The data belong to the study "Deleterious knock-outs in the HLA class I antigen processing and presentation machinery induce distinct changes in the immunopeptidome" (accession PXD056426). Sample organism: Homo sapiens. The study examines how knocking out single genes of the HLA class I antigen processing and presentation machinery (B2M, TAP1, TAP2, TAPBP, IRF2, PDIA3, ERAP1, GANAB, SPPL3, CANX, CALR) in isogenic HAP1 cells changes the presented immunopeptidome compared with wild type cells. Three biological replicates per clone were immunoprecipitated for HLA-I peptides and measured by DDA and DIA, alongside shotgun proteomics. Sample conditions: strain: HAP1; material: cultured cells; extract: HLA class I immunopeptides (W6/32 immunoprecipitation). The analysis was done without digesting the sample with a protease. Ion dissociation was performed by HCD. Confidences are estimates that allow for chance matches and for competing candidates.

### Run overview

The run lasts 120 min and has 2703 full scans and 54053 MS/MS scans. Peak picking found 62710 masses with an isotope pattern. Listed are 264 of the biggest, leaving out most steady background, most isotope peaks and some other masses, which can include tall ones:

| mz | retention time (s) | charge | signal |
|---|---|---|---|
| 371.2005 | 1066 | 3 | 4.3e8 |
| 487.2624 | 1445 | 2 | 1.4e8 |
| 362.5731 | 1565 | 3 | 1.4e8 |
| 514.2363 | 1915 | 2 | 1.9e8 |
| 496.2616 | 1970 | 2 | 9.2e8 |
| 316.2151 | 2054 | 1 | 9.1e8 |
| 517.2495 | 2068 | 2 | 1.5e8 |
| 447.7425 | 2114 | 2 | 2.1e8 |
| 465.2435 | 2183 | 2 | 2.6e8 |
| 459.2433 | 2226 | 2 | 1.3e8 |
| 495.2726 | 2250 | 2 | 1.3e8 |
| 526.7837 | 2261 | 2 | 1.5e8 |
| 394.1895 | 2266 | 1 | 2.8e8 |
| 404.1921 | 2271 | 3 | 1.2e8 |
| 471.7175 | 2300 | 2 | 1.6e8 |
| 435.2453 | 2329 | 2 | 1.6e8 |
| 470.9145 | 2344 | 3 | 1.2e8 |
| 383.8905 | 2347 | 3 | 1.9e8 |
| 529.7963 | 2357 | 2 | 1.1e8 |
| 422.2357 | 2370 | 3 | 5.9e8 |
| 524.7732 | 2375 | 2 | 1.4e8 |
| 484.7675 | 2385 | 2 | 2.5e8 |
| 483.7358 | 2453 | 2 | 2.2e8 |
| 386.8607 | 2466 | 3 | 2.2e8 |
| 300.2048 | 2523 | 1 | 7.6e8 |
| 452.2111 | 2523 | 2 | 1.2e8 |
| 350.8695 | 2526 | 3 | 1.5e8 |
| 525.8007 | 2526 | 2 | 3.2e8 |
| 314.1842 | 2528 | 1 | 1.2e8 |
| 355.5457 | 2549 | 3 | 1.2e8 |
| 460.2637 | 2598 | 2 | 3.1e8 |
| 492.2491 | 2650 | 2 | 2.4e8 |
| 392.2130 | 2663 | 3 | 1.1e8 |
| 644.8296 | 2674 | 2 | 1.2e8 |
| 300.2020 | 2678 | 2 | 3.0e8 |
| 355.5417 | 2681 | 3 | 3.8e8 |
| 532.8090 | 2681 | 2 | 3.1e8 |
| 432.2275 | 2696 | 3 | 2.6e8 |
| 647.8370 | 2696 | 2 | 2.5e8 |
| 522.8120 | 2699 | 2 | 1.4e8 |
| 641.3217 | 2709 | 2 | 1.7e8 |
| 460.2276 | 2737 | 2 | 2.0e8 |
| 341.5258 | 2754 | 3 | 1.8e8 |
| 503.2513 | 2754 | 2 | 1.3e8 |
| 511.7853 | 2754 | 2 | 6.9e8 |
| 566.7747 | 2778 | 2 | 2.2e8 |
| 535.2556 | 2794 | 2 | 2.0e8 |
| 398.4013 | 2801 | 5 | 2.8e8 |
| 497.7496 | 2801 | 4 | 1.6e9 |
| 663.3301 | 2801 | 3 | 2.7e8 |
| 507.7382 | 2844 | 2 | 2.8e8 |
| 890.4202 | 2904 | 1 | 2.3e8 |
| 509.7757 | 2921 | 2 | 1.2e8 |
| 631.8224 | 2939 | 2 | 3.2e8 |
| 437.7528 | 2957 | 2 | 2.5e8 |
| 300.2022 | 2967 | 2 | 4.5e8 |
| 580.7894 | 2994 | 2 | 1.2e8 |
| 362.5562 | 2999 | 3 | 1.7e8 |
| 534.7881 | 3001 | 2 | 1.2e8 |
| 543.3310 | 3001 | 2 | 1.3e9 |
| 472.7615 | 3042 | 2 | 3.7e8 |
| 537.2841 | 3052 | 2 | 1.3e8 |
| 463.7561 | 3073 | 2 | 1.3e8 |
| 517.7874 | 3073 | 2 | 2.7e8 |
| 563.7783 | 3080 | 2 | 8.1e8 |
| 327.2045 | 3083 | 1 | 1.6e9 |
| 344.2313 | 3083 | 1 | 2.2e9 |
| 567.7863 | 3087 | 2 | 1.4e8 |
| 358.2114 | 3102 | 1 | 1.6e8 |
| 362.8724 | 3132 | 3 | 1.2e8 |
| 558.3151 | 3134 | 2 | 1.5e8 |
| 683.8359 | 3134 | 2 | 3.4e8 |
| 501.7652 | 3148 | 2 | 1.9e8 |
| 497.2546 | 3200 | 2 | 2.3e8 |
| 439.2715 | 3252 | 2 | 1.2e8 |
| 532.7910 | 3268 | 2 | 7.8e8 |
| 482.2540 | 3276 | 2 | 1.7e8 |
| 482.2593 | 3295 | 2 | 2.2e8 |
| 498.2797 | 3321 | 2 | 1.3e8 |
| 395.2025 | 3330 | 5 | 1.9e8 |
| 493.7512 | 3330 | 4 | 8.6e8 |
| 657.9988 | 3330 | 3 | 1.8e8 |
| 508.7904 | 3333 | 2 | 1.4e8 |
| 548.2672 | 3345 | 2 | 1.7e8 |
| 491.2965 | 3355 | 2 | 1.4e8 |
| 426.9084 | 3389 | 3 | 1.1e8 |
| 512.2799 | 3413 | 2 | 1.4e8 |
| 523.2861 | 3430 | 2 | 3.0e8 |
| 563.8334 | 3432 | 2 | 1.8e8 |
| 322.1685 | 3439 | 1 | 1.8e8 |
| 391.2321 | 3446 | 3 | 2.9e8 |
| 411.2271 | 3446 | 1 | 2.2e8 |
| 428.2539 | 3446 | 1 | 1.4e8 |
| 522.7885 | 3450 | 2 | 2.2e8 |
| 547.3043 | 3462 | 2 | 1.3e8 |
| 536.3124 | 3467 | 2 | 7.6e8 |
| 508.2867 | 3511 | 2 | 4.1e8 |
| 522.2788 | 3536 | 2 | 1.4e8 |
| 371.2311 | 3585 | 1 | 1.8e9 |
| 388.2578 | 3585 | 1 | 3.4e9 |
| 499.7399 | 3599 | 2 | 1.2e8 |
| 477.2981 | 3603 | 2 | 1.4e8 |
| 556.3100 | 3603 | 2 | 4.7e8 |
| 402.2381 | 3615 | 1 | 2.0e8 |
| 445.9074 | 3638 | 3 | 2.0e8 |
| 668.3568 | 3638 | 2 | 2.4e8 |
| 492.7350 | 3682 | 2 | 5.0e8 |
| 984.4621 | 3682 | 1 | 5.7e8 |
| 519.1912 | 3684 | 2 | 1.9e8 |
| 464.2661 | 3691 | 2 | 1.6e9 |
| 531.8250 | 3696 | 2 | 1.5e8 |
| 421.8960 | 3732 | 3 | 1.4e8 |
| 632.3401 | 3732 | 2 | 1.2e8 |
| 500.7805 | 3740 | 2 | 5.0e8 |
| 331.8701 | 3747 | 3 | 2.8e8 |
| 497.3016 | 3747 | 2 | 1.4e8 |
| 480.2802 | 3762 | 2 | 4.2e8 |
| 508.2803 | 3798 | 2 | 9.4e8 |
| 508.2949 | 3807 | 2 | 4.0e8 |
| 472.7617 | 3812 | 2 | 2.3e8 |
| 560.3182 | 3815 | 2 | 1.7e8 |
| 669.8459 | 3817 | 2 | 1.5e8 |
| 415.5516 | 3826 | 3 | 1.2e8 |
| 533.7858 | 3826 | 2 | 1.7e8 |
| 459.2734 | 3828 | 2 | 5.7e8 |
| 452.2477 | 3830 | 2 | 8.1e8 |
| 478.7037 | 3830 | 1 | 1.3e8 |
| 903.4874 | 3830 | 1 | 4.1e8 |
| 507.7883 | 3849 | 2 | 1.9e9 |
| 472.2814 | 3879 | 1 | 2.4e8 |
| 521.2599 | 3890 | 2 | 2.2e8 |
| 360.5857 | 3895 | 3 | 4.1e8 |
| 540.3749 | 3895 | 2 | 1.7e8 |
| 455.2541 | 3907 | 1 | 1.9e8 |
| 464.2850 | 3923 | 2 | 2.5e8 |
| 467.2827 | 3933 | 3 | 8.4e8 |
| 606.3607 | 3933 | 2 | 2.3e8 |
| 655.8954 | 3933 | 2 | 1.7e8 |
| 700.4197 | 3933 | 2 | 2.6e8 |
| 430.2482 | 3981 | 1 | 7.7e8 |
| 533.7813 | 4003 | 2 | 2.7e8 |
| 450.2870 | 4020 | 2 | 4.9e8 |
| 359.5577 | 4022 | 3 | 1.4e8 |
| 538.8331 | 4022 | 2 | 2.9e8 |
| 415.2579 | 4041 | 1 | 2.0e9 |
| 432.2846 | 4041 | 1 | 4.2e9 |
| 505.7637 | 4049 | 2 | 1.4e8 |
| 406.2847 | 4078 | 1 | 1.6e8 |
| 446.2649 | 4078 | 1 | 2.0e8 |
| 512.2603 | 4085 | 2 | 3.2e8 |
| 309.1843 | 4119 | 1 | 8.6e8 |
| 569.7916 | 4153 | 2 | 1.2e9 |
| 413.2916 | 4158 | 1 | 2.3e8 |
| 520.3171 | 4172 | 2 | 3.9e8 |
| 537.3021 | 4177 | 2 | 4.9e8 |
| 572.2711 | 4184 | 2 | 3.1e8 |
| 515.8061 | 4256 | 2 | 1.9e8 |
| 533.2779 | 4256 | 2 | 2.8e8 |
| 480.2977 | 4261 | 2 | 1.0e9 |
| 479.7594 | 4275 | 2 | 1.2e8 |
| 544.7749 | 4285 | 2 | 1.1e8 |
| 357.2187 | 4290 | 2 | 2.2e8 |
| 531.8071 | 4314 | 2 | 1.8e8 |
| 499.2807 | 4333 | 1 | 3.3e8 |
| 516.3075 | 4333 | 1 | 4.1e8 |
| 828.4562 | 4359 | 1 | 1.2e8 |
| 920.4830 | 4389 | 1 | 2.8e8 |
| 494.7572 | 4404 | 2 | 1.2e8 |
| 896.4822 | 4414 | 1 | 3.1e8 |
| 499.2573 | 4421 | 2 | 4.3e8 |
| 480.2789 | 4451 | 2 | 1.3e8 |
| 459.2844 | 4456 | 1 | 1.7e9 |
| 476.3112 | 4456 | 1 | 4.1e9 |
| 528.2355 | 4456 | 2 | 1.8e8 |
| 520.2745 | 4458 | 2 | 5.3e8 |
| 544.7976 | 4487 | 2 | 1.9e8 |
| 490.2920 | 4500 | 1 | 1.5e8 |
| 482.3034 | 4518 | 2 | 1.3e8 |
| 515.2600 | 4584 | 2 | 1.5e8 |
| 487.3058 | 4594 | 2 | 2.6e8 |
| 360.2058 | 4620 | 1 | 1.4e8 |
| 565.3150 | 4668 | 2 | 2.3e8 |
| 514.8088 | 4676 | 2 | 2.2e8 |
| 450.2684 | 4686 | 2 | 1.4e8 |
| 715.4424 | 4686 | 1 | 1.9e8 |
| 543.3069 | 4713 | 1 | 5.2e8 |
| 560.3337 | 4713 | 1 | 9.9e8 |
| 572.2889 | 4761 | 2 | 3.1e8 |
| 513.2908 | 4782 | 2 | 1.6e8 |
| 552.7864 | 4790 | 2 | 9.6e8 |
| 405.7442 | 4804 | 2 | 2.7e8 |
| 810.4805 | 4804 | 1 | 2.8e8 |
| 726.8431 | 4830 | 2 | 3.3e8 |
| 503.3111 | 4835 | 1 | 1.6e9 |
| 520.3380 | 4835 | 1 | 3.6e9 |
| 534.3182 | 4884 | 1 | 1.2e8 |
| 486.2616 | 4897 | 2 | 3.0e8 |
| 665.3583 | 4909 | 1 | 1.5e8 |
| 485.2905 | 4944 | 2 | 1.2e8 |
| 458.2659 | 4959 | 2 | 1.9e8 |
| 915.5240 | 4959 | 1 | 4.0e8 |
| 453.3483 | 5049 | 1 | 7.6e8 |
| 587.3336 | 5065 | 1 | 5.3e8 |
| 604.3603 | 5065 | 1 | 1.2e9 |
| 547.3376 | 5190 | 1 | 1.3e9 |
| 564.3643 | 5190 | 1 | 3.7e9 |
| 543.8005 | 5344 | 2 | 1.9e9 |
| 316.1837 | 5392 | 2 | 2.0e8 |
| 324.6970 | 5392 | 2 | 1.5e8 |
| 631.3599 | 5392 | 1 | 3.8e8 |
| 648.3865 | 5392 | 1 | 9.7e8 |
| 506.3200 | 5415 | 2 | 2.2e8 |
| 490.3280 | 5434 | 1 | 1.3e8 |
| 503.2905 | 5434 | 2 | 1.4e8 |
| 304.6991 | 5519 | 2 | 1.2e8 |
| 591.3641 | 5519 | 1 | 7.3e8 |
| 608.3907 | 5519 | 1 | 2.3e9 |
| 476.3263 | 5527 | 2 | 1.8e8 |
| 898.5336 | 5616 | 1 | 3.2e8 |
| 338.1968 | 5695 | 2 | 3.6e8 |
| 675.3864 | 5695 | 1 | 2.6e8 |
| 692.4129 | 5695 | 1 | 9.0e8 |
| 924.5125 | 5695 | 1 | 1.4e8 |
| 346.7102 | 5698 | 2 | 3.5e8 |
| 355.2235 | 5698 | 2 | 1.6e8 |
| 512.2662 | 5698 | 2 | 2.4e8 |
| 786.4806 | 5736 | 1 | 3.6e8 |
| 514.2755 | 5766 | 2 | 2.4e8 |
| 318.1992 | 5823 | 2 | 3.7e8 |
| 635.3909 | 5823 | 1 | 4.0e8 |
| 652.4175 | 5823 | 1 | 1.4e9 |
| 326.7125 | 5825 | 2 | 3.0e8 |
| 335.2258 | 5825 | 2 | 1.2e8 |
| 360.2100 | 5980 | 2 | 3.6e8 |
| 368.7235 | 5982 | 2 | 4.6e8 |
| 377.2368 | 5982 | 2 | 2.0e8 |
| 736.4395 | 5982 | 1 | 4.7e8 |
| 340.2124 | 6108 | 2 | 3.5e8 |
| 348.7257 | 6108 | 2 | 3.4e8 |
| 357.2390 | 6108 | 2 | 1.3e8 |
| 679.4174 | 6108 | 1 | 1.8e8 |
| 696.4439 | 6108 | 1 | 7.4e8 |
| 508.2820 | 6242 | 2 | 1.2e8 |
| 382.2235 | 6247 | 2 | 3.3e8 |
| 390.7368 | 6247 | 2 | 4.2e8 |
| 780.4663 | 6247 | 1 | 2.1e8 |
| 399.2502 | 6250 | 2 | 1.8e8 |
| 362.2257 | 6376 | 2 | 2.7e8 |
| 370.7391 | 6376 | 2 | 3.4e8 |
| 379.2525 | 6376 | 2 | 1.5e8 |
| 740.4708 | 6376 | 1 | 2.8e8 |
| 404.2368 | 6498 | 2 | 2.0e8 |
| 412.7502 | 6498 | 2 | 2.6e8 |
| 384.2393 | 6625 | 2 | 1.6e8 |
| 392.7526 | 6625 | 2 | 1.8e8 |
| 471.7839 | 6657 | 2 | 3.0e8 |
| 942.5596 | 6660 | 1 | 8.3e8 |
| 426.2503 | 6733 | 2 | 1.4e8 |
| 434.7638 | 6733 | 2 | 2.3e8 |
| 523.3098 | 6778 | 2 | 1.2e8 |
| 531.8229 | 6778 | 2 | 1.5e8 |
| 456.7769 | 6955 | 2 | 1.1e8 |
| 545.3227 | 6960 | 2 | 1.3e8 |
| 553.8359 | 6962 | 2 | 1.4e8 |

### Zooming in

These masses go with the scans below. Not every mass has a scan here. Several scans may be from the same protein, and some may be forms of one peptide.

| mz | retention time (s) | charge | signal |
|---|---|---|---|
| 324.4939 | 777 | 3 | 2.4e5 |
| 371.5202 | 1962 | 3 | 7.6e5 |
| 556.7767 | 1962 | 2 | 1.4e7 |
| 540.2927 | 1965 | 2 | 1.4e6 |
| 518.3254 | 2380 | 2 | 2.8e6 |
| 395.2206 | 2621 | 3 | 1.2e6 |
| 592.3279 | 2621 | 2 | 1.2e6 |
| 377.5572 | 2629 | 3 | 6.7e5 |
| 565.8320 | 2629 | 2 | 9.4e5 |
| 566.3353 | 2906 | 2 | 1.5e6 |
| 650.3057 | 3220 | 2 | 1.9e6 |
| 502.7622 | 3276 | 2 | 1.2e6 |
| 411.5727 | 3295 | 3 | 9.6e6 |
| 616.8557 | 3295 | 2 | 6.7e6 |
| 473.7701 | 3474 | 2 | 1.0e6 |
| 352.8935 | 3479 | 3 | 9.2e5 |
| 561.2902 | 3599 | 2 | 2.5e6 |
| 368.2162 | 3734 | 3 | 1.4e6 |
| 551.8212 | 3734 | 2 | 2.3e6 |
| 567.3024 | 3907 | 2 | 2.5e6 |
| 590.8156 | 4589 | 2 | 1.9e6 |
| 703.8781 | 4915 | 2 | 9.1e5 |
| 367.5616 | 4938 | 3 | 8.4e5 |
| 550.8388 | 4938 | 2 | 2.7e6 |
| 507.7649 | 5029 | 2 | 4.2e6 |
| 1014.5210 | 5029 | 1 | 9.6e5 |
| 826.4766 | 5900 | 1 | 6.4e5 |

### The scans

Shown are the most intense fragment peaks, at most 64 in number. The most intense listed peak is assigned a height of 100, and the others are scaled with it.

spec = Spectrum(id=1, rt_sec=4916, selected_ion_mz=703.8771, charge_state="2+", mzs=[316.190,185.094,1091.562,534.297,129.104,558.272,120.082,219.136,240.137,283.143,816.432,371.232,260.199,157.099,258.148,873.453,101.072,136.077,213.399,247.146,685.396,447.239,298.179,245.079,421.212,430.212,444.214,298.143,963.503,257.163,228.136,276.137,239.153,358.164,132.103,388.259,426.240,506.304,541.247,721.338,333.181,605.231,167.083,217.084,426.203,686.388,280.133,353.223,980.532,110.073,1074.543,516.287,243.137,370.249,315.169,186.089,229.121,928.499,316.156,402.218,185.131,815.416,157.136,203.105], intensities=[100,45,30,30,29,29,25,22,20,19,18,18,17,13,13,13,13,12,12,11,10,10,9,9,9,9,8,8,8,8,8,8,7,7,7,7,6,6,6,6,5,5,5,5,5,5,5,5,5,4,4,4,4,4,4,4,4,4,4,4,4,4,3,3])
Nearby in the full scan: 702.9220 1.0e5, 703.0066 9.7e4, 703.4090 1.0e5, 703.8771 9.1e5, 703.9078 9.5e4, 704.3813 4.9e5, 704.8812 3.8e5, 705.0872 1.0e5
Peptide: KEIYPGQFQPSL, 99%
Source protein: NAD-dependent protein deacetylase sirtuin-1 (SIRT1, Q96EB6)
Peak assignments:
- 101.072: imm(Q)
- 120.082: imm(F)
- 132.103: y1
- 136.077: imm(Y)
- 157.099: internal-PS-CO
- 167.083: internal-PS-H2O
- 185.094: internal-PS
- 186.089: internal-GQ
- 219.136: y2
- 240.137: b2-H2O
- 243.137: internal-EI
- 258.148: b2
- 276.137: internal-QF
- 283.143: internal-PGQ
- 298.179: y3-H2O
- 316.190: y3
- 353.223: b3-H2O
- 371.232: b3
- 426.240: y4-H2O
- 430.212: internal-PGQF
- 506.304: a4
- 516.287: b4-H2O
- 534.297: b4
- 558.272: internal-PGQFQ
- 816.432: b7
- 873.453: y8
- 963.503: b8
- 1074.543: b9-NH3
- 1091.562: b9

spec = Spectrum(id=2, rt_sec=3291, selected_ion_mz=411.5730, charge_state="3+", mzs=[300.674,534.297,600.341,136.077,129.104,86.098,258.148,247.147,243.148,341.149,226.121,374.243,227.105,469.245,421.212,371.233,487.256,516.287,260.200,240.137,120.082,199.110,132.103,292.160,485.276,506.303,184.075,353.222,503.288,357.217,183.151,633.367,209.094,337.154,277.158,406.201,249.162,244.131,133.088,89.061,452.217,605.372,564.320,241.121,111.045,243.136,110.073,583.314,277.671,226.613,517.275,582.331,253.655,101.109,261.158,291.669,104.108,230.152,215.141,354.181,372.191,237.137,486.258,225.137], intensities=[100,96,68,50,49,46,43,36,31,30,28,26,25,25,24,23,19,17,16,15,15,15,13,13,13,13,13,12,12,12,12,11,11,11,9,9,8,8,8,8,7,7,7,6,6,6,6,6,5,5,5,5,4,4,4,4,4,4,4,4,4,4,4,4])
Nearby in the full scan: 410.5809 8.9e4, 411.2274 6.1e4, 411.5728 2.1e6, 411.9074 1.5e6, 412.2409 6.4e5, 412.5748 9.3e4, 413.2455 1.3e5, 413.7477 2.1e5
Peptide: KELYVPENKL, 99%
Source protein: Bifunctional 3'-phosphoadenosine 5'-phosphosulfate synthase 1 (PAPSS1, O43252)
Peak assignments:
- 86.098: imm(L/I)
- 101.109: a1
- 132.103: y1
- 136.077: imm(Y)
- 199.110: internal-PE-CO
- 209.094: internal-PE-H2O
- 215.141: internal-EL-CO
- 227.105: internal-PE
- 230.152: a2
- 240.137: b2-H2O
- 241.121: b2-NH3
- 243.136: internal-EL
- 243.148: internal-NK
- 249.162: internal-LY-CO
- 258.148: b2
- 260.200: y2
- 277.158: internal-LY
- 291.669: y5-H2O²⁺
- 292.160: y5-NH3²⁺
- 300.674: y5²⁺
- 341.149: internal-PEN
- 353.222: b3-H2O
- 354.181: internal-ENK-H2O
- 357.217: y3-NH3
- 371.233: b3
- 372.191: internal-ENK
- 374.243: y3
- 406.201: internal-ELY
- 469.245: internal-PENK
- 485.276: y4-H2O
- 486.258: y4-NH3
- 487.256: b8²⁺
- 503.288: y4
- 506.303: a4
- 516.287: b4-H2O
- 517.275: b4-NH3
- 534.297: b4
- 582.331: y5-H2O
- 583.314: y5-NH3
- 600.341: y5
- 605.372: a5
- 633.367: b5

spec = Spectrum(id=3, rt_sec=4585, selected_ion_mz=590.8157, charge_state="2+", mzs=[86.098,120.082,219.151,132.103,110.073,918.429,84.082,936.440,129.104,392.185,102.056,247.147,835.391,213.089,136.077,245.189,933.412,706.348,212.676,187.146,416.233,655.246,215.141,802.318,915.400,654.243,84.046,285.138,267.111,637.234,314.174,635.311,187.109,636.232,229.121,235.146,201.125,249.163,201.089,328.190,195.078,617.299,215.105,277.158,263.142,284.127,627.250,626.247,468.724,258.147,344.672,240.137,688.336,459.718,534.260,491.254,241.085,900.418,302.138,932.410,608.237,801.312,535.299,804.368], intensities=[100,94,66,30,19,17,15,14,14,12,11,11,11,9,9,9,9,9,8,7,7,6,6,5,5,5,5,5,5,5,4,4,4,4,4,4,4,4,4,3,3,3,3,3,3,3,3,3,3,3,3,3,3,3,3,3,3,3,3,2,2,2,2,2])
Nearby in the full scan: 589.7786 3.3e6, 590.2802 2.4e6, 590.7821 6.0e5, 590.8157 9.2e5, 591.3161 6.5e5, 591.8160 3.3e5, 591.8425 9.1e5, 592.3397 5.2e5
Peptide: KEFETAETLL, 99%
Source protein: DNA-directed RNA polymerase II subunit RPB4 (POLR2D, O15514)
Peak assignments:
- 84.046: imm(E-H2O)
- 84.082: imm(K-NH3)
- 86.098: imm(L/I)
- 102.056: imm(E)
- 120.082: imm(F)
- 132.103: y1
- 187.146: internal-TL-CO
- 201.089: internal-AE
- 215.141: internal-TL
- 240.137: b2-H2O
- 245.189: y2
- 258.147: b2
- 284.127: internal-ETA-H2O
- 302.138: internal-ETA
- 344.672: b6-H2O²⁺
- 459.718: b8-H2O²⁺
- 468.724: b8²⁺
- 534.260: b4
- 617.299: b5-H2O
- 635.311: b5
- 688.336: b6-H2O
- 706.348: b6
- 835.391: b7
- 918.429: b8-H2O
- 936.440: b8

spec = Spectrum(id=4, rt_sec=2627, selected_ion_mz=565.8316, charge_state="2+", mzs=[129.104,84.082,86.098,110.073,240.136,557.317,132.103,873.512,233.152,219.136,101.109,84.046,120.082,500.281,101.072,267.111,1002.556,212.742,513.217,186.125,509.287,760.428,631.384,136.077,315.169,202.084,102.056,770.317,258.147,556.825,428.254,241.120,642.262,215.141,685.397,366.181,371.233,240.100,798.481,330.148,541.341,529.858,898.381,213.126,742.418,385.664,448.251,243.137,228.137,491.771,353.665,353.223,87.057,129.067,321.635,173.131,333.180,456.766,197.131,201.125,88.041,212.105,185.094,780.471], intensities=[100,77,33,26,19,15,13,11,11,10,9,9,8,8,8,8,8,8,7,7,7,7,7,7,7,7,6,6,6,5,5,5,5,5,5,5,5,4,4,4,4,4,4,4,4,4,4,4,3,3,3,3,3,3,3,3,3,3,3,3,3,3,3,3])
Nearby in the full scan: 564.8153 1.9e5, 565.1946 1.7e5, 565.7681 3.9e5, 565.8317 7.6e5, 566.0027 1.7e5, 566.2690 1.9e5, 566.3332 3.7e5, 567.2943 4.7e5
Peptide: KELEGKINSL, 99%
Source protein: GRIP and coiled-coil domain-containing protein 2 (GCC2, Q8IWJ2)
Peak assignments:
- 84.046: imm(E-H2O)
- 84.082: imm(K-NH3)
- 86.098: imm(L/I)
- 87.057: imm(N)
- 101.109: a1
- 102.056: imm(E)
- 132.103: y1
- 201.125: y2-H2O
- 219.136: y2
- 240.136: b2-H2O
- 241.120: b2-NH3
- 258.147: b2
- 315.169: y3-H2O
- 333.180: y3
- 353.223: b3-H2O
- 371.233: b3
- 428.254: y4-H2O
- 448.251: b8-NH3²⁺
- 456.766: b8²⁺
- 491.771: b9-NH3²⁺
- 500.281: b4
- 556.825: prec-H2O²⁺
- 557.317: prec-NH3²⁺
- 631.384: y6
- 685.397: b6
- 742.418: y7-H2O
- 760.428: y7
- 780.471: b7-H2O
- 798.481: b7
- 873.512: y8
- 1002.556: y9
Further peaks fit a co-eluting peptide: HEVM[Oxidation]EQQTL/2 at m/z 565.77, with y2 233.152, b2 267.111, b3 366.181, b4 513.217, b5 642.262, b6 770.317, b7 898.381

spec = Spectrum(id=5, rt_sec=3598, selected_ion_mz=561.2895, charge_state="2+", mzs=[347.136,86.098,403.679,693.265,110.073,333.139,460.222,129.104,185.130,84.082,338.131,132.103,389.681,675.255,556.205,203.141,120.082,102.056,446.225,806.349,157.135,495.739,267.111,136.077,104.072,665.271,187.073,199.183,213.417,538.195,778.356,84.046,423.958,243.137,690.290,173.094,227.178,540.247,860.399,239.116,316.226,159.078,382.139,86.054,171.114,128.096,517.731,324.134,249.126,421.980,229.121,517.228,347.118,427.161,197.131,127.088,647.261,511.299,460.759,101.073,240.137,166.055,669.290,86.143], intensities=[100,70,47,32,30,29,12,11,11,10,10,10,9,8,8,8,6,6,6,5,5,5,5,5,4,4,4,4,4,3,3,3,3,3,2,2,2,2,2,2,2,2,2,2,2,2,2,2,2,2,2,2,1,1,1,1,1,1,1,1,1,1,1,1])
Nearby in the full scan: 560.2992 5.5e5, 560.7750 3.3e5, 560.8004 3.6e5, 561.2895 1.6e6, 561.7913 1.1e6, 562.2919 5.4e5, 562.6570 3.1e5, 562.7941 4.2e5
Peptide: HEDSSHIIAL, 99%
Source protein: Small G protein signaling modulator 2 (SGSM2, O43147)
Peak assignments:
- 84.046: imm(E-H2O)
- 86.098: imm(L/I)
- 102.056: imm(E)
- 110.073: imm(H)
- 132.103: y1
- 185.130: y2-H2O
- 199.183: internal-II-CO
- 203.141: y2
- 227.178: internal-II
- 239.116: a2
- 267.111: b2
- 316.226: y3
- 338.131: b6-H2O²⁺
- 347.136: b6²⁺
- 382.139: b3
- 403.679: b7²⁺
- 427.161: internal-DSSH
- 460.222: b8²⁺
- 495.739: b9²⁺
- 538.195: b5-H2O
- 556.205: b5
- 665.271: a6
- 675.255: b6-H2O
- 693.265: b6
- 778.356: a7
- 806.349: b7

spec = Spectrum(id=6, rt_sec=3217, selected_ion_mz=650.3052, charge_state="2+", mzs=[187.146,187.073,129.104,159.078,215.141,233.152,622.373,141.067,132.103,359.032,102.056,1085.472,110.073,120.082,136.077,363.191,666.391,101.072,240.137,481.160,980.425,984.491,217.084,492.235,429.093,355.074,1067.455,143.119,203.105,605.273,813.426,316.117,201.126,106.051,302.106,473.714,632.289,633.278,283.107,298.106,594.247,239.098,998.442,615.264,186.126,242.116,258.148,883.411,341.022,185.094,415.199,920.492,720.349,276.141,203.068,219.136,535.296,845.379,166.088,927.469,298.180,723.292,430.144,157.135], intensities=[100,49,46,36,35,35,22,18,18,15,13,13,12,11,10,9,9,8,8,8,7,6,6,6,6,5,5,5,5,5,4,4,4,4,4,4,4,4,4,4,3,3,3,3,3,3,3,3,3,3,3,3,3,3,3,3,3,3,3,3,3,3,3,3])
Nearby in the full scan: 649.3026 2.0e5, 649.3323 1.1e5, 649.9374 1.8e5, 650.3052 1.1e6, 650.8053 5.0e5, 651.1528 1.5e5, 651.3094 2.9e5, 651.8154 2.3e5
Peptide: GEEGNM[Oxidation]KFGTTL, 99%
Source protein: Antizyme inhibitor 1 (AZIN1, O14977)
Peak assignments:
- 102.056: imm(E)
- 120.082: imm(F)
- 132.103: y1
- 159.078: a2
- 187.073: b2
- 215.141: y2-H2O
- 233.152: y2
- 298.106: b3-H2O
- 316.117: b3
- 666.391: y6
- 813.426: y7
- 845.379: b8-CH4SO
- 920.492: y9-CH4SO
- 927.469: y8
- 984.491: y9
- 1067.455: b10

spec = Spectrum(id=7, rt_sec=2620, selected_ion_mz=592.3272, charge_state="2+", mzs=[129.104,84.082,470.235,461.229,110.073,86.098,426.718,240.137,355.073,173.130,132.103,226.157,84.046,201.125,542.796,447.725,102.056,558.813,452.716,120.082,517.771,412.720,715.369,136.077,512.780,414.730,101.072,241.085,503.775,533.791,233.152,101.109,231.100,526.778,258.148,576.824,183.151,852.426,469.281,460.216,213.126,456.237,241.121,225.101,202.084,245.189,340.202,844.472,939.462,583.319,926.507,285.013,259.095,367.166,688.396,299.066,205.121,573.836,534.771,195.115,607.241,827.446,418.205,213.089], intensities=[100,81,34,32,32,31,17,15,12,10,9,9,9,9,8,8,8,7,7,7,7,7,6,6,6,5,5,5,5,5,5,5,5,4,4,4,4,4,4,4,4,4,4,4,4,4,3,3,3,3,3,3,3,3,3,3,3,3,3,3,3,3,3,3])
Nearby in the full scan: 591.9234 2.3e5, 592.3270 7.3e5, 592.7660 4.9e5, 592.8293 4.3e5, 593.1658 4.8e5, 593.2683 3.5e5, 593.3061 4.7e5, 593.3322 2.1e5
Peptide: KELESQHSIL, 99%
Source protein: GRIP and coiled-coil domain-containing protein 2 (GCC2, Q8IWJ2)
Peak assignments:
- 84.046: imm(E-H2O)
- 84.082: imm(K-NH3)
- 86.098: imm(L/I)
- 101.072: imm(Q)
- 101.109: a1
- 102.056: imm(E)
- 110.073: imm(H)
- 132.103: y1
- 240.137: b2-H2O
- 241.121: b2-NH3
- 245.189: y2
- 258.148: b2
- 418.205: b7-NH3²⁺
- 426.718: b7²⁺
- 461.229: b8-H2O²⁺
- 469.281: y4
- 470.235: b8²⁺
- 517.771: b9-H2O²⁺
- 526.778: b9²⁺
- 583.319: prec-H2O²⁺
- 715.369: b6
- 852.426: b7
- 926.507: y8
- 939.462: b8

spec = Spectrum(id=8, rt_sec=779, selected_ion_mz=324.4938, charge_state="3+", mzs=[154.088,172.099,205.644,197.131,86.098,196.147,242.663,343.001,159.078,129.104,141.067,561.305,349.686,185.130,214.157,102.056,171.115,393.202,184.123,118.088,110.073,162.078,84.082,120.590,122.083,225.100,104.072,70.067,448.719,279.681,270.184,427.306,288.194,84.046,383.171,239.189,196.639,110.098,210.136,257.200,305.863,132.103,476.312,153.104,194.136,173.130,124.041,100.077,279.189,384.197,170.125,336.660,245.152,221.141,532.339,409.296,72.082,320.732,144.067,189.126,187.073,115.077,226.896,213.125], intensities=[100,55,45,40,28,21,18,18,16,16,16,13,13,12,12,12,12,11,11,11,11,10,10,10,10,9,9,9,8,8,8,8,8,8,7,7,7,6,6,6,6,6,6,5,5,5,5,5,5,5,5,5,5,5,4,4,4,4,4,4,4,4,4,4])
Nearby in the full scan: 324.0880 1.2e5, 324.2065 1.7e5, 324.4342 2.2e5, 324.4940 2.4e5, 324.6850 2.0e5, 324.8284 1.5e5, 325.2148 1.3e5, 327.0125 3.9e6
Peptide: GESHSREGL, 99%
Source protein: Kinase non-catalytic C-lobe domain-containing protein 1 (KNDC1, Q76NI1)
Peak assignments:
- 84.046: imm(E-H2O)
- 86.098: imm(L/I)
- 102.056: imm(E)
- 110.073: imm(H)
- 132.103: y1
- 159.078: a2
- 171.115: y2-H2O
- 187.073: b2
- 189.126: y2
- 349.686: y6²⁺
- 383.171: b7-H2O²⁺
- 384.197: y7-H2O²⁺
- 393.202: y7²⁺
- 448.719: y8-H2O²⁺
- 561.305: y5

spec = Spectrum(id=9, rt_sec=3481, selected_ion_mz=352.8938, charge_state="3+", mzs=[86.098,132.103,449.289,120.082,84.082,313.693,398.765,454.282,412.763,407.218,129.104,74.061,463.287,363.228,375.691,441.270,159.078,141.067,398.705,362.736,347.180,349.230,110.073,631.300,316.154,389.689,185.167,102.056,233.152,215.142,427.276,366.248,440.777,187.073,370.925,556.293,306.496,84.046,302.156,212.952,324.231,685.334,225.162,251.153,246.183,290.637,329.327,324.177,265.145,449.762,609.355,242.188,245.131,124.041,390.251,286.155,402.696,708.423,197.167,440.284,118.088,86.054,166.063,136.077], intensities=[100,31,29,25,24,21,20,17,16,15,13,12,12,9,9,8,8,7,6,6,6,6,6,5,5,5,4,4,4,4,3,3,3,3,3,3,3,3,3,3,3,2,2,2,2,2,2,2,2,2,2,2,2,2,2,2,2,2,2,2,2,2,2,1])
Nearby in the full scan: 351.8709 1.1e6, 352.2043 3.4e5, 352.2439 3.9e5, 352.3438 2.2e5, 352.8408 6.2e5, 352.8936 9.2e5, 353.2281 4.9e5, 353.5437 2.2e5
Peptide: RELARVVTL, 99%
Source protein: Meiosis-specific coiled-coil domain-containing protein MEIOC (MEIOC, A2RUB1)
Peak assignments:
- 74.061: imm(T)
- 84.046: imm(E-H2O)
- 86.098: imm(L/I)
- 102.056: imm(E)
- 132.103: y1
- 215.142: y2-H2O
- 233.152: y2
- 286.155: b2
- 313.693: b5²⁺
- 363.228: b6²⁺
- 412.763: b7²⁺
- 454.282: b8-H2O²⁺
- 463.287: b8²⁺
- 609.355: b5-NH3
- 708.423: b6-NH3

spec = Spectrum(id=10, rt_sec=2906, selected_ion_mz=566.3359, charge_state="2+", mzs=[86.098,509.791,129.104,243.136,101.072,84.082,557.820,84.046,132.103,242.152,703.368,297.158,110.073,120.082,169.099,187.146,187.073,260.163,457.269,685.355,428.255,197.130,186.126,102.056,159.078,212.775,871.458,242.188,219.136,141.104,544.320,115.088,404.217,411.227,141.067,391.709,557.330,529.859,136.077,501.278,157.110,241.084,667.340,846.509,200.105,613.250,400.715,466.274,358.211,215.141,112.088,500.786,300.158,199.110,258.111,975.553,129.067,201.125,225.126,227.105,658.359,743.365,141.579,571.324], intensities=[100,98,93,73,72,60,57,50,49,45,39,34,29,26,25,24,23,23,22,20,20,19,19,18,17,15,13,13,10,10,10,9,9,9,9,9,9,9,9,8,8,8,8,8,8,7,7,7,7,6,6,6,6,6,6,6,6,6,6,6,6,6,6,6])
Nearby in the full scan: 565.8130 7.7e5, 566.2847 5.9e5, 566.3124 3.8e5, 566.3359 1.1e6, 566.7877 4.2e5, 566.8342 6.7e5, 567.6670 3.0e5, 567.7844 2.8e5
Peptide: RETIASVRSL, 99%
Source protein: DNA-directed RNA polymerase II subunit RPB4 (POLR2D, O15514)
Peak assignments:
- 84.046: imm(E-H2O)
- 86.098: imm(L/I)
- 102.056: imm(E)
- 112.088: imm(R-NH3)
- 132.103: y1
- 201.125: y2-H2O
- 219.136: y2
- 358.211: y3-NH3
- 457.269: b8²⁺
- 500.786: b9²⁺
- 544.320: y5-NH3
- 557.330: prec-H2O²⁺
- 557.820: prec-NH3²⁺
- 571.324: b5
- 658.359: b6
- 846.509: y8
- 975.553: y9
Further peaks fit a co-eluting peptide: GELKSSTPAQL/2 at m/z 565.81, with b2 187.073, y2 260.163, b3 300.158, b4 428.255, b7 703.368, b9 871.458

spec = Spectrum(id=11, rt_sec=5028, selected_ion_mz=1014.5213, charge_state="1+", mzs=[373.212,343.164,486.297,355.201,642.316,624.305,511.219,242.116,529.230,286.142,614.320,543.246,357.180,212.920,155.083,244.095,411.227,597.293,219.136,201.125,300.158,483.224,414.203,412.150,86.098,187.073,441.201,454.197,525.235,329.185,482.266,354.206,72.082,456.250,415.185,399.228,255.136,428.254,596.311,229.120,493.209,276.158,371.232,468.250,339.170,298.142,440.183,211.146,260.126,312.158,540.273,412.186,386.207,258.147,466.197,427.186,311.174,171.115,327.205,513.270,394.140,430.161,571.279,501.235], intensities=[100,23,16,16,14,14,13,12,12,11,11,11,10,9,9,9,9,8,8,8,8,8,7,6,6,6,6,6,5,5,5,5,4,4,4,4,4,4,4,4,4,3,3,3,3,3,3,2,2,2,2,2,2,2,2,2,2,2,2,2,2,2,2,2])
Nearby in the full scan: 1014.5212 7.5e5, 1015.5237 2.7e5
Peptide: GEVGADLPGSL, 99%
Source protein: Treslin (TICRR, Q7Z2Z1)
Peak assignments:
- 72.082: imm(V)
- 86.098: imm(L/I)
- 155.083: internal-PG
- 187.073: b2
- 201.125: y2-H2O
- 211.146: internal-LP
- 219.136: y2
- 229.120: internal-EV
- 242.116: internal-PGS
- 244.095: internal-GAD
- 258.147: a3
- 276.158: y3
- 286.142: b3
- 300.158: internal-ADL
- 343.164: b4
- 355.201: y4-H2O
- 357.180: internal-EVGA
- 373.212: y4
- 386.207: a5
- 414.203: b5
- 486.297: y5
- 501.235: a6
- 511.219: b6-H2O
- 529.230: b6
- 614.320: a7
- 624.305: b7-H2O
- 642.316: b7

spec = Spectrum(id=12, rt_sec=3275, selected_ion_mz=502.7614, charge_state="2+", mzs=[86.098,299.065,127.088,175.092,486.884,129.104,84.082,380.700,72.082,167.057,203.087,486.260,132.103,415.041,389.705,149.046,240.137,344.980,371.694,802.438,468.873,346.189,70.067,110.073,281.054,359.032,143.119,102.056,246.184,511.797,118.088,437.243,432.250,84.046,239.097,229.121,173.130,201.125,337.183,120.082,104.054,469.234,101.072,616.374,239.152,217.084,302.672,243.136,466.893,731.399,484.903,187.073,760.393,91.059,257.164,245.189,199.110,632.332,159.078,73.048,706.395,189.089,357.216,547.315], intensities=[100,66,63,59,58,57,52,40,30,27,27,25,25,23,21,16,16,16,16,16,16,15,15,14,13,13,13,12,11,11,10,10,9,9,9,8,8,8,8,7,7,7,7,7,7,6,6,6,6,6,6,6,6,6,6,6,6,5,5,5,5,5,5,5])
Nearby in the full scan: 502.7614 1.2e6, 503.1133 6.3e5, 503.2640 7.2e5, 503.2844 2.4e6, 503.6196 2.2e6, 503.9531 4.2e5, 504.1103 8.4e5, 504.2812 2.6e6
Peptide: unidentified

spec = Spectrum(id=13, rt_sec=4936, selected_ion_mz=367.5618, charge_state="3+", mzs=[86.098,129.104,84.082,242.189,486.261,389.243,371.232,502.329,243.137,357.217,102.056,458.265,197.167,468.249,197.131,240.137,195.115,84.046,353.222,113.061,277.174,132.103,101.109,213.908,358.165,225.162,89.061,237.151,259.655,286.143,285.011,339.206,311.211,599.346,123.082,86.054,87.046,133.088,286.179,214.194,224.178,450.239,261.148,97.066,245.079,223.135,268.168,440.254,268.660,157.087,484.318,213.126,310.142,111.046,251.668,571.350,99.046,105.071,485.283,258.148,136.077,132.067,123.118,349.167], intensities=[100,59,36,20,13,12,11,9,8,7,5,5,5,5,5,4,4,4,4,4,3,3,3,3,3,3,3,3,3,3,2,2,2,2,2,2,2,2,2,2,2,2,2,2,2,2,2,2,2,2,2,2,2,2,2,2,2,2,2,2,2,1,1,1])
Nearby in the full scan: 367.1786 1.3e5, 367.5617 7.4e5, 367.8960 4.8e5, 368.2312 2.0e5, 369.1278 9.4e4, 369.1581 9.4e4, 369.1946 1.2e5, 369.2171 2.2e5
Peptide: KLDEILKEI, 99%
Source protein: Coronin-1C (CORO1C, Q9ULV4)
Peak assignments:
- 84.046: imm(E-H2O)
- 84.082: imm(K-NH3)
- 86.098: imm(L/I)
- 101.109: a1
- 102.056: imm(E)
- 132.103: y1
- 214.194: a2
- 224.178: b2-H2O
- 225.162: b2-NH3
- 240.137: internal-KE-H2O
- 242.189: b2
- 243.137: y2-H2O
- 245.079: internal-DE
- 251.668: y4²⁺
- 258.148: internal-KE
- 261.148: y2
- 339.206: b3-H2O
- 357.217: b3
- 358.165: internal-LDE
- 371.232: y3-H2O
- 389.243: y3
- 458.265: a4
- 468.249: b4-H2O
- 484.318: y4-H2O
- 486.261: b4
- 502.329: y4
- 571.350: a5
- 599.346: b5

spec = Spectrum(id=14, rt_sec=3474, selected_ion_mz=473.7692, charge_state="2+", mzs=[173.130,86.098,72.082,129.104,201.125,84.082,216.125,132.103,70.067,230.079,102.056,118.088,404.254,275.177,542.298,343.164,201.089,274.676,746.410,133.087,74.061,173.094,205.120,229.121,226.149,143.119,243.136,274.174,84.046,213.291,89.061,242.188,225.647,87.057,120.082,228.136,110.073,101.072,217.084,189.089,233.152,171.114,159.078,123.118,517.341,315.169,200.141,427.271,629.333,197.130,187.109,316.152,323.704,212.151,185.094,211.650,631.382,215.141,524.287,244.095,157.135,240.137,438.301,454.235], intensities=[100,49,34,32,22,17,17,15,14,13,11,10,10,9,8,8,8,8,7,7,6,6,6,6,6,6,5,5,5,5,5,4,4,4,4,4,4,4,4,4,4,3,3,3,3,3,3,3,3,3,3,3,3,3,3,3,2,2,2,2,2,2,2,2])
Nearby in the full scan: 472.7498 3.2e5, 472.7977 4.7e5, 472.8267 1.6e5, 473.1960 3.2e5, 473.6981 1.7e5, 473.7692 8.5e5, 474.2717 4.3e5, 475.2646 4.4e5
Peptide: SLDNLKASV, 99%
Source protein: Cytoskeleton-associated protein 4 (CKAP4, Q07065)
Peak assignments:
- 72.082: imm(V)
- 84.082: imm(K-NH3)
- 86.098: imm(L/I)
- 87.057: imm(N)
- 118.088: y1
- 159.078: internal-AS
- 173.130: a2
- 187.109: y2-H2O
- 200.141: internal-KA
- 201.125: b2
- 205.120: y2
- 228.136: internal-NL
- 229.121: internal-LD
- 230.079: internal-DN
- 242.188: internal-LK
- 316.152: b3
- 343.164: internal-LDN
- 404.254: y4
- 427.271: internal-NLKA
- 517.341: y5
- 631.382: y6
- 746.410: y7

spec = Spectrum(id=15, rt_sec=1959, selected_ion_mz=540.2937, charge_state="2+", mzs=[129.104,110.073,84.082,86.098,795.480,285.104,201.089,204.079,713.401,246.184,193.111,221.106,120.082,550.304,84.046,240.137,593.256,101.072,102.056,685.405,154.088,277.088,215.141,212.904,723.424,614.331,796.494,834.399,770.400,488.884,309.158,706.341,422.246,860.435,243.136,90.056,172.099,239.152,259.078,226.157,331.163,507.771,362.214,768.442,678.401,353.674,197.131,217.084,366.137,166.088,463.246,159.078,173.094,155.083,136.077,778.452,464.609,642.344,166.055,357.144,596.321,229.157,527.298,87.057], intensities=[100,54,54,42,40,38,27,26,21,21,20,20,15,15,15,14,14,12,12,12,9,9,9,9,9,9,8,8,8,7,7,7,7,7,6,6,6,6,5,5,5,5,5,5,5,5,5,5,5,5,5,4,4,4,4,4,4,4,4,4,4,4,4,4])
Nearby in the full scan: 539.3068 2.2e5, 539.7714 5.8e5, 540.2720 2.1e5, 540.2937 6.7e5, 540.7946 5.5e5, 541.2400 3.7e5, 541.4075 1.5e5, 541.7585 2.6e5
Peptide: HM[Oxidation]PPNLQKV, 99%
Source protein: DNA replication complex GINS protein SLD5 (GINS4, Q9BRT9)
Peak assignments:
- 84.046: imm(Q-NH3)
- 84.082: imm(K-NH3)
- 86.098: imm(L/I)
- 87.057: imm(N)
- 101.072: imm(Q)
- 110.073: imm(H)
- 221.106: b2-CH4SO
- 229.157: y2-NH3
- 246.184: y2
- 285.104: b2
- 309.158: internal-PPN
- 353.674: b6²⁺
- 422.246: internal-PPNL
- 463.246: y8-NH3²⁺
- 550.304: internal-PPNLQ
- 593.256: b5
- 642.344: b6-CH4SO
- 678.401: internal-PPNLQK
- 706.341: b6
- 770.400: b7-CH4SO
- 778.452: y7-NH3
- 795.480: y7
- 796.494: y7 isotope
- 834.399: b7

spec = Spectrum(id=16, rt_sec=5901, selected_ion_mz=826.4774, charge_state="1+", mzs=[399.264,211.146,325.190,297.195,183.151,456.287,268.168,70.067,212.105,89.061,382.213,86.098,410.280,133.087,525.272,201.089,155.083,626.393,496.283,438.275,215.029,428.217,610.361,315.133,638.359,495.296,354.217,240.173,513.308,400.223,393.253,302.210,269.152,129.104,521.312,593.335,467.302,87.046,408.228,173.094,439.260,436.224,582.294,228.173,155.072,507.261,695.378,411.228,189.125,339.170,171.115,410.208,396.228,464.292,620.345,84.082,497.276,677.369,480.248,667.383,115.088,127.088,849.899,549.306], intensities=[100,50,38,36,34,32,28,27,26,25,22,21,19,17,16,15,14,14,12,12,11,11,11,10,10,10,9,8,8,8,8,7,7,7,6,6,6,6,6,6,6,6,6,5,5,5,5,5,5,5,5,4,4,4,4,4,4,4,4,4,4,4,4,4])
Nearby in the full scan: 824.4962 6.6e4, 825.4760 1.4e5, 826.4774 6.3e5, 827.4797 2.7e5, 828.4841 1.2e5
Peptide: AELGGPLGL, 99%
Source protein: Forkhead box protein O6 (FOXO6, A8MYZ6)
Peak assignments:
- 70.067: imm(P)
- 86.098: imm(L/I)
- 171.115: y2-H2O
- 173.094: a2
- 189.125: y2
- 201.089: b2
- 212.105: internal-GGP
- 268.168: internal-GPL
- 302.210: y3
- 325.190: internal-LGGP
- 399.264: y4
- 400.223: a5
- 410.208: b5-H2O
- 428.217: b5
- 456.287: y5
- 497.276: a6
- 507.261: b6-H2O
- 513.308: y6
- 525.272: b6
- 610.361: a7
- 620.345: b7-H2O
- 626.393: y7
- 638.359: b7
- 667.383: a8
- 677.369: b8-H2O
- 695.378: b8

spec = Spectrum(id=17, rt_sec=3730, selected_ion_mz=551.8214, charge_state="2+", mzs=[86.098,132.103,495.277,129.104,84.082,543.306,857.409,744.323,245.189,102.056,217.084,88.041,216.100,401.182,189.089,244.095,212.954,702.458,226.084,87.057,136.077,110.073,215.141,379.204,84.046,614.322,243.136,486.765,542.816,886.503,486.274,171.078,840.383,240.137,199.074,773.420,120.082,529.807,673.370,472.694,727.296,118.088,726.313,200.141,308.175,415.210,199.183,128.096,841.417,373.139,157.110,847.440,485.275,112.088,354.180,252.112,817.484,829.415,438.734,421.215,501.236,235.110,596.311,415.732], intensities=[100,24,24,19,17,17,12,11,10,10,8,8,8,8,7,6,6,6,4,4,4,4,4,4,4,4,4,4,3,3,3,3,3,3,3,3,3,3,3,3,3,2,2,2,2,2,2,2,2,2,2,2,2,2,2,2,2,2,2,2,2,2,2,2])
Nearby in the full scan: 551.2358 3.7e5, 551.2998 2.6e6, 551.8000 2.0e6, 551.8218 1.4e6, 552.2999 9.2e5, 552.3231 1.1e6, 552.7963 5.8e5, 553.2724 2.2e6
Peptide: REDSIRTLL, 99%
Source protein: Ankyrin repeat domain-containing protein 50 (ANKRD50, Q9ULJ7)
Peak assignments:
- 84.046: imm(E-H2O)
- 86.098: imm(L/I)
- 88.041: imm(D)
- 102.056: imm(E)
- 112.088: imm(R-NH3)
- 132.103: y1
- 215.141: internal-TL
- 245.189: y2
- 379.204: b6²⁺
- 401.182: b3
- 421.215: b7-NH3²⁺
- 486.274: b8²⁺
- 542.816: prec-H2O²⁺
- 543.306: prec-NH3²⁺
- 702.458: y6
- 817.484: y7

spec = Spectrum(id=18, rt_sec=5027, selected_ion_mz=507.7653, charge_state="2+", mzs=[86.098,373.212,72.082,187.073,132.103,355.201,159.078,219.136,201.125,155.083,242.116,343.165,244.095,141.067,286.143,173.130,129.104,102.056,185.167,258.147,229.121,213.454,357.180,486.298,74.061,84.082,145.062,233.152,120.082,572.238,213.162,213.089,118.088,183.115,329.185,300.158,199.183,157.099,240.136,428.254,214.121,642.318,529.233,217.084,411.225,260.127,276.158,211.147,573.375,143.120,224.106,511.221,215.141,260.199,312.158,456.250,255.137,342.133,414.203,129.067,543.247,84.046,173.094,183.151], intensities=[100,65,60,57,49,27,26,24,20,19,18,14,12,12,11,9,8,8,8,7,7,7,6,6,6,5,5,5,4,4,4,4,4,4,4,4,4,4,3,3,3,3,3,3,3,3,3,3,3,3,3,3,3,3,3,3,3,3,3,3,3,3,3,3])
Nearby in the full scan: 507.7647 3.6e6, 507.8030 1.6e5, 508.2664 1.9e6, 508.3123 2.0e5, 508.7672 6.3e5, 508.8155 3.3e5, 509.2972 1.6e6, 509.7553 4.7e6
Same neutral mass as scan 11, at another charge and at about the same time. Shared peaks include that scan's b4, b5, b6, b7, y2, y3, y4 and y5.
Peptide: GEVGADLPGSL, 99%
Source protein: Treslin (TICRR, Q7Z2Z1)
Peak assignments:
- 72.082: imm(V)
- 84.046: imm(E-H2O)
- 86.098: imm(L/I)
- 102.056: imm(E)
- 129.067: internal-GA
- 129.104: internal-VG-CO
- 132.103: y1
- 145.062: internal-GS
- 155.083: internal-PG
- 157.099: internal-VG
- 159.078: a2
- 183.151: internal-LP-CO
- 187.073: b2
- 201.125: y2-H2O
- 211.147: internal-LP
- 219.136: y2
- 224.106: internal-PGS-H2O
- 229.121: internal-EV
- 242.116: internal-PGS
- 244.095: internal-GAD
- 258.147: a3
- 276.158: y3
- 286.143: b3
- 300.158: internal-ADL
- 343.165: b4
- 355.201: y4-H2O
- 357.180: internal-EVGA
- 373.212: y4
- 414.203: b5
- 486.298: y5
- 511.221: b6-H2O
- 529.233: b6
- 642.318: b7

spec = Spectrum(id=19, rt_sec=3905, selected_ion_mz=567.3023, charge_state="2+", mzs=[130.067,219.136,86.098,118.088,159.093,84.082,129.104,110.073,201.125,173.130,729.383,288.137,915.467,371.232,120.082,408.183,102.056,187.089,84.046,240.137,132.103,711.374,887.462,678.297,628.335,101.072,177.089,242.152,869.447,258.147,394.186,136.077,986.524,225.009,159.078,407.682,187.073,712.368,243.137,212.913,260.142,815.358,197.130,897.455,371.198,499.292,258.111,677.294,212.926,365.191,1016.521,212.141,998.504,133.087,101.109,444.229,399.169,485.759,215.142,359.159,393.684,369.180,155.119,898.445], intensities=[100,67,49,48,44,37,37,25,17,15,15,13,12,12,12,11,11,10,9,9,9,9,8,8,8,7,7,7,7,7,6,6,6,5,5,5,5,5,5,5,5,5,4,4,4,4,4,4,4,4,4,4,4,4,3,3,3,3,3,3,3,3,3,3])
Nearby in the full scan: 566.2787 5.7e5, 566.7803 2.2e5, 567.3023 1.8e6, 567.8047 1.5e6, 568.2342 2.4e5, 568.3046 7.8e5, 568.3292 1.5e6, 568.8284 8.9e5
Peptide: KEIQETWTV, 99%
Source protein: Treslin (TICRR, Q7Z2Z1)
Peak assignments:
- 84.046: imm(E-H2O)
- 84.082: imm(K-NH3)
- 86.098: imm(L/I)
- 101.072: imm(Q)
- 101.109: a1
- 102.056: imm(E)
- 118.088: y1
- 159.093: imm(W)
- 201.125: y2-H2O
- 215.142: internal-EI-CO
- 219.136: y2
- 240.137: b2-H2O
- 242.152: internal-IQ
- 243.137: internal-EI
- 258.111: internal-QE
- 258.147: b2
- 260.142: internal-TW-CO
- 288.137: internal-TW
- 359.159: internal-QET
- 371.198: internal-EIQ
- 371.232: b3
- 499.292: b4
- 628.335: b5
- 711.374: b6-H2O
- 712.368: b6-H2O isotope
- 729.383: b6
- 887.462: a7
- 897.455: b7-H2O
- 898.445: b7-NH3
- 915.467: b7
- 998.504: b8-H2O
- 1016.521: b8

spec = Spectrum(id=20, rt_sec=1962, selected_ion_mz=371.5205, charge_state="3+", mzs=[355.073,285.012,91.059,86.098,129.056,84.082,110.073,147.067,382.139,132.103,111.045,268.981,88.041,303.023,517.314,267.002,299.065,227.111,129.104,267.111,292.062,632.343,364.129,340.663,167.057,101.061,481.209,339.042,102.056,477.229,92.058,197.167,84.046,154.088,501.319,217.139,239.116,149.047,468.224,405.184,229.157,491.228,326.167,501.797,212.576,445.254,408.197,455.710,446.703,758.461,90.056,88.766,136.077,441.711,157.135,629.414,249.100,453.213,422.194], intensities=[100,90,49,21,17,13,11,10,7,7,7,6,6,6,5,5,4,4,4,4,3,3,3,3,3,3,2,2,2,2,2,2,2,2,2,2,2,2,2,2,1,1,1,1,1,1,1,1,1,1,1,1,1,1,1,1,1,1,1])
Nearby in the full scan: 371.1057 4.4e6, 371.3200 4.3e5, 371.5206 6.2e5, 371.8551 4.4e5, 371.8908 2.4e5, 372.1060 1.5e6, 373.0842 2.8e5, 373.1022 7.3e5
Peptide: HEDVDGRTAL, 99%
Source protein: Ankyrin repeat domain-containing protein 50 (ANKRD50, Q9ULJ7)
Peak assignments:
- 84.046: imm(E-H2O)
- 86.098: imm(L/I)
- 88.041: imm(D)
- 102.056: imm(E)
- 110.073: imm(H)
- 132.103: y1
- 239.116: a2
- 249.100: b2-H2O
- 267.111: b2
- 364.129: b3-H2O
- 382.139: b3
- 405.184: b7²⁺
- 446.703: b8-H2O²⁺
- 453.213: a4
- 455.710: b8²⁺
- 481.209: b4
- 491.228: b9²⁺
- 517.314: y5
- 632.343: y6

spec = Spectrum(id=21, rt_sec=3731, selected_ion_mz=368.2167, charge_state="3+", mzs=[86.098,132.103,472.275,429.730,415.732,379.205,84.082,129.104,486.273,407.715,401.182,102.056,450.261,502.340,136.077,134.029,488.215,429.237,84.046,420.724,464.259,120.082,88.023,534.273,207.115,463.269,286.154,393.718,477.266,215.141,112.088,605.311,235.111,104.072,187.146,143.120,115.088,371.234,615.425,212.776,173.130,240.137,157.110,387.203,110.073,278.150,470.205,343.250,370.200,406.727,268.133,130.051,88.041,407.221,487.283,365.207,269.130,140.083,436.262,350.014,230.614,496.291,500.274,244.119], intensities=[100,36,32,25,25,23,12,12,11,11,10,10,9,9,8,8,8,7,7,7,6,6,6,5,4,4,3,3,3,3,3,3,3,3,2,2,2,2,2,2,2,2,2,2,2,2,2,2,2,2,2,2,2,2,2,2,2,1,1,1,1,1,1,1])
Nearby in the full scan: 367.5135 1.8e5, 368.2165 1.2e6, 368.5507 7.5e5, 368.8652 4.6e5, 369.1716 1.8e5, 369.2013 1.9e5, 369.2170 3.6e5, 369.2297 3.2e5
Same neutral mass as scan 17, in a different charge state and at about the same time. The peaks in common include scan 17's b3, b6²⁺, b8²⁺ and y1.
Peptide: REDSIRTLL, 99%
Source protein: Ankyrin repeat domain-containing protein 50 (ANKRD50, Q9ULJ7)
Peak assignments:
- 84.046: imm(E-H2O)
- 86.098: imm(L/I)
- 88.041: imm(D)
- 102.056: imm(E)
- 112.088: imm(R-NH3)
- 132.103: y1
- 187.146: internal-TL-CO
- 215.141: internal-TL
- 269.130: b2-NH3
- 286.154: b2
- 370.200: b6-H2O²⁺
- 379.205: b6²⁺
- 401.182: b3
- 420.724: b7-H2O²⁺
- 429.730: b7²⁺
- 470.205: b4-H2O
- 477.266: b8-H2O²⁺
- 486.273: b8²⁺
- 488.215: b4
- 502.340: y4
- 615.425: y5

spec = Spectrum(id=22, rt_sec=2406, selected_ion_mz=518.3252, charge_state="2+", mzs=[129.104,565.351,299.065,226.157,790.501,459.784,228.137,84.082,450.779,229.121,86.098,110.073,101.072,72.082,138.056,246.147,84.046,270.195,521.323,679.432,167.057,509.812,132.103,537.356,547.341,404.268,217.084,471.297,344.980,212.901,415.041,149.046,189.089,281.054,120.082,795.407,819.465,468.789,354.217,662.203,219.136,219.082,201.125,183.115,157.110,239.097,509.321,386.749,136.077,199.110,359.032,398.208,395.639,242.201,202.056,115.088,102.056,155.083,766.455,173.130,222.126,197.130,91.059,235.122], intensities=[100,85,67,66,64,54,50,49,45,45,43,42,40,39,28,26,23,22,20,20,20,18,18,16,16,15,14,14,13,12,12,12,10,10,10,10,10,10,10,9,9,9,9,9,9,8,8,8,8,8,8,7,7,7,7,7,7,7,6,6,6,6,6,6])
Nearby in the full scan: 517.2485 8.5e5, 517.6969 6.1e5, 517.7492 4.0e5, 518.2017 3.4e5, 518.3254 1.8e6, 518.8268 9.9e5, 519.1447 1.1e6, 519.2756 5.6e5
Peptide: RLPPTPKQV, 99%
Source protein: Treslin (TICRR, Q7Z2Z1)
Peak assignments:
- 72.082: imm(V)
- 84.046: imm(Q-NH3)
- 84.082: imm(K-NH3)
- 86.098: imm(L/I)
- 101.072: imm(Q)
- 228.137: y2-H2O
- 229.121: y2-NH3
- 242.201: a2
- 246.147: y2
- 270.195: b2
- 354.217: internal-PKQ
- 386.749: b7-H2O²⁺
- 450.779: b8-H2O²⁺
- 459.784: b8²⁺
- 471.297: y4
- 509.321: prec-H2O²⁺
- 509.812: prec-NH3²⁺
- 537.356: a5
- 547.341: b5-H2O
- 565.351: b5
- 766.455: y7
- 790.501: b7

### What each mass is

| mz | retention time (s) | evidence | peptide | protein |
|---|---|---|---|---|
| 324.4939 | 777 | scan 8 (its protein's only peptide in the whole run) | GESHSREGL | KNDC1 (rests on one peptide) |
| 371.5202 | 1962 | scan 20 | HEDVDGRTAL | ANKRD50 |
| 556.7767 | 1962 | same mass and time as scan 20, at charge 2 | HEDVDGRTAL | ANKRD50 |
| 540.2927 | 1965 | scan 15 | HM[Oxidation]PPNLQKV | GINS4 |
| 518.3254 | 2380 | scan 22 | RLPPTPKQV | TICRR |
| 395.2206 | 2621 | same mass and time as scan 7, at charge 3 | KELESQHSIL | GCC2 |
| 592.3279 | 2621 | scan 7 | KELESQHSIL | GCC2 |
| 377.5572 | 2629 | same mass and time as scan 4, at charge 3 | KELEGKINSL | GCC2 |
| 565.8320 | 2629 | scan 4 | KELEGKINSL | GCC2 |
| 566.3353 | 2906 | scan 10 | RETIASVRSL | POLR2D |
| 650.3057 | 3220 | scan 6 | GEEGNM[Oxidation]KFGTTL | AZIN1 |
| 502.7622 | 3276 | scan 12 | unassigned | - |
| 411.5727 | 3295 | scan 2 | KELYVPENKL | PAPSS1 |
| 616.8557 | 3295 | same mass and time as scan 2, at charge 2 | KELYVPENKL | PAPSS1 |
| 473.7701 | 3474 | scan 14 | SLDNLKASV | CKAP4 |
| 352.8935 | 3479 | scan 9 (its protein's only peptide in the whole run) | RELARVVTL | MEIOC (rests on one peptide) |
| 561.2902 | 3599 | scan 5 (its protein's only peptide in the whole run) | HEDSSHIIAL | SGSM2 (rests on one peptide) |
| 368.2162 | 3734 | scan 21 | REDSIRTLL | ANKRD50 |
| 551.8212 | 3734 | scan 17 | REDSIRTLL | ANKRD50 |
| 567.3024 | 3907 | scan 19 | KEIQETWTV | TICRR |
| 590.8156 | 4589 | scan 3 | KEFETAETLL | POLR2D |
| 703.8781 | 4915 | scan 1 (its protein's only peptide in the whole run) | KEIYPGQFQPSL | SIRT1 (rests on one peptide) |
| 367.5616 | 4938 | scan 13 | KLDEILKEI | CORO1C |
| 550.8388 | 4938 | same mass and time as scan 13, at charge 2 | KLDEILKEI | CORO1C |
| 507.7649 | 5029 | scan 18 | GEVGADLPGSL | TICRR |
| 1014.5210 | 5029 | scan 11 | GEVGADLPGSL | TICRR |
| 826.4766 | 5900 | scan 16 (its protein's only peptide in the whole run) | AELGGPLGL | FOXO6 (rests on one peptide) |

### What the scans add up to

- Scans 3 and 10: 2 peptides of DNA-directed RNA polymerase II subunit RPB4 (POLR2D, O15514). These scans cover residues 24-33 and 77-86 of its 142 residues.
- Scans 4 and 7: 2 peptides of GRIP and coiled-coil domain-containing protein 2 (GCC2, Q8IWJ2). These scans cover residues 342-351 and 583-592 of its 1684 residues.
- Scans 11, 18, 19 and 22: 3 peptides of Treslin (TICRR, Q7Z2Z1). These scans cover residues 180-188, 314-322 and 1703-1713 of its 1910 residues.
- Scans 17, 20 and 21: 2 peptides of Ankyrin repeat domain-containing protein 50 (ANKRD50, Q9ULJ7). These scans cover residues 524-532 and 705-714 of its 1429 residues.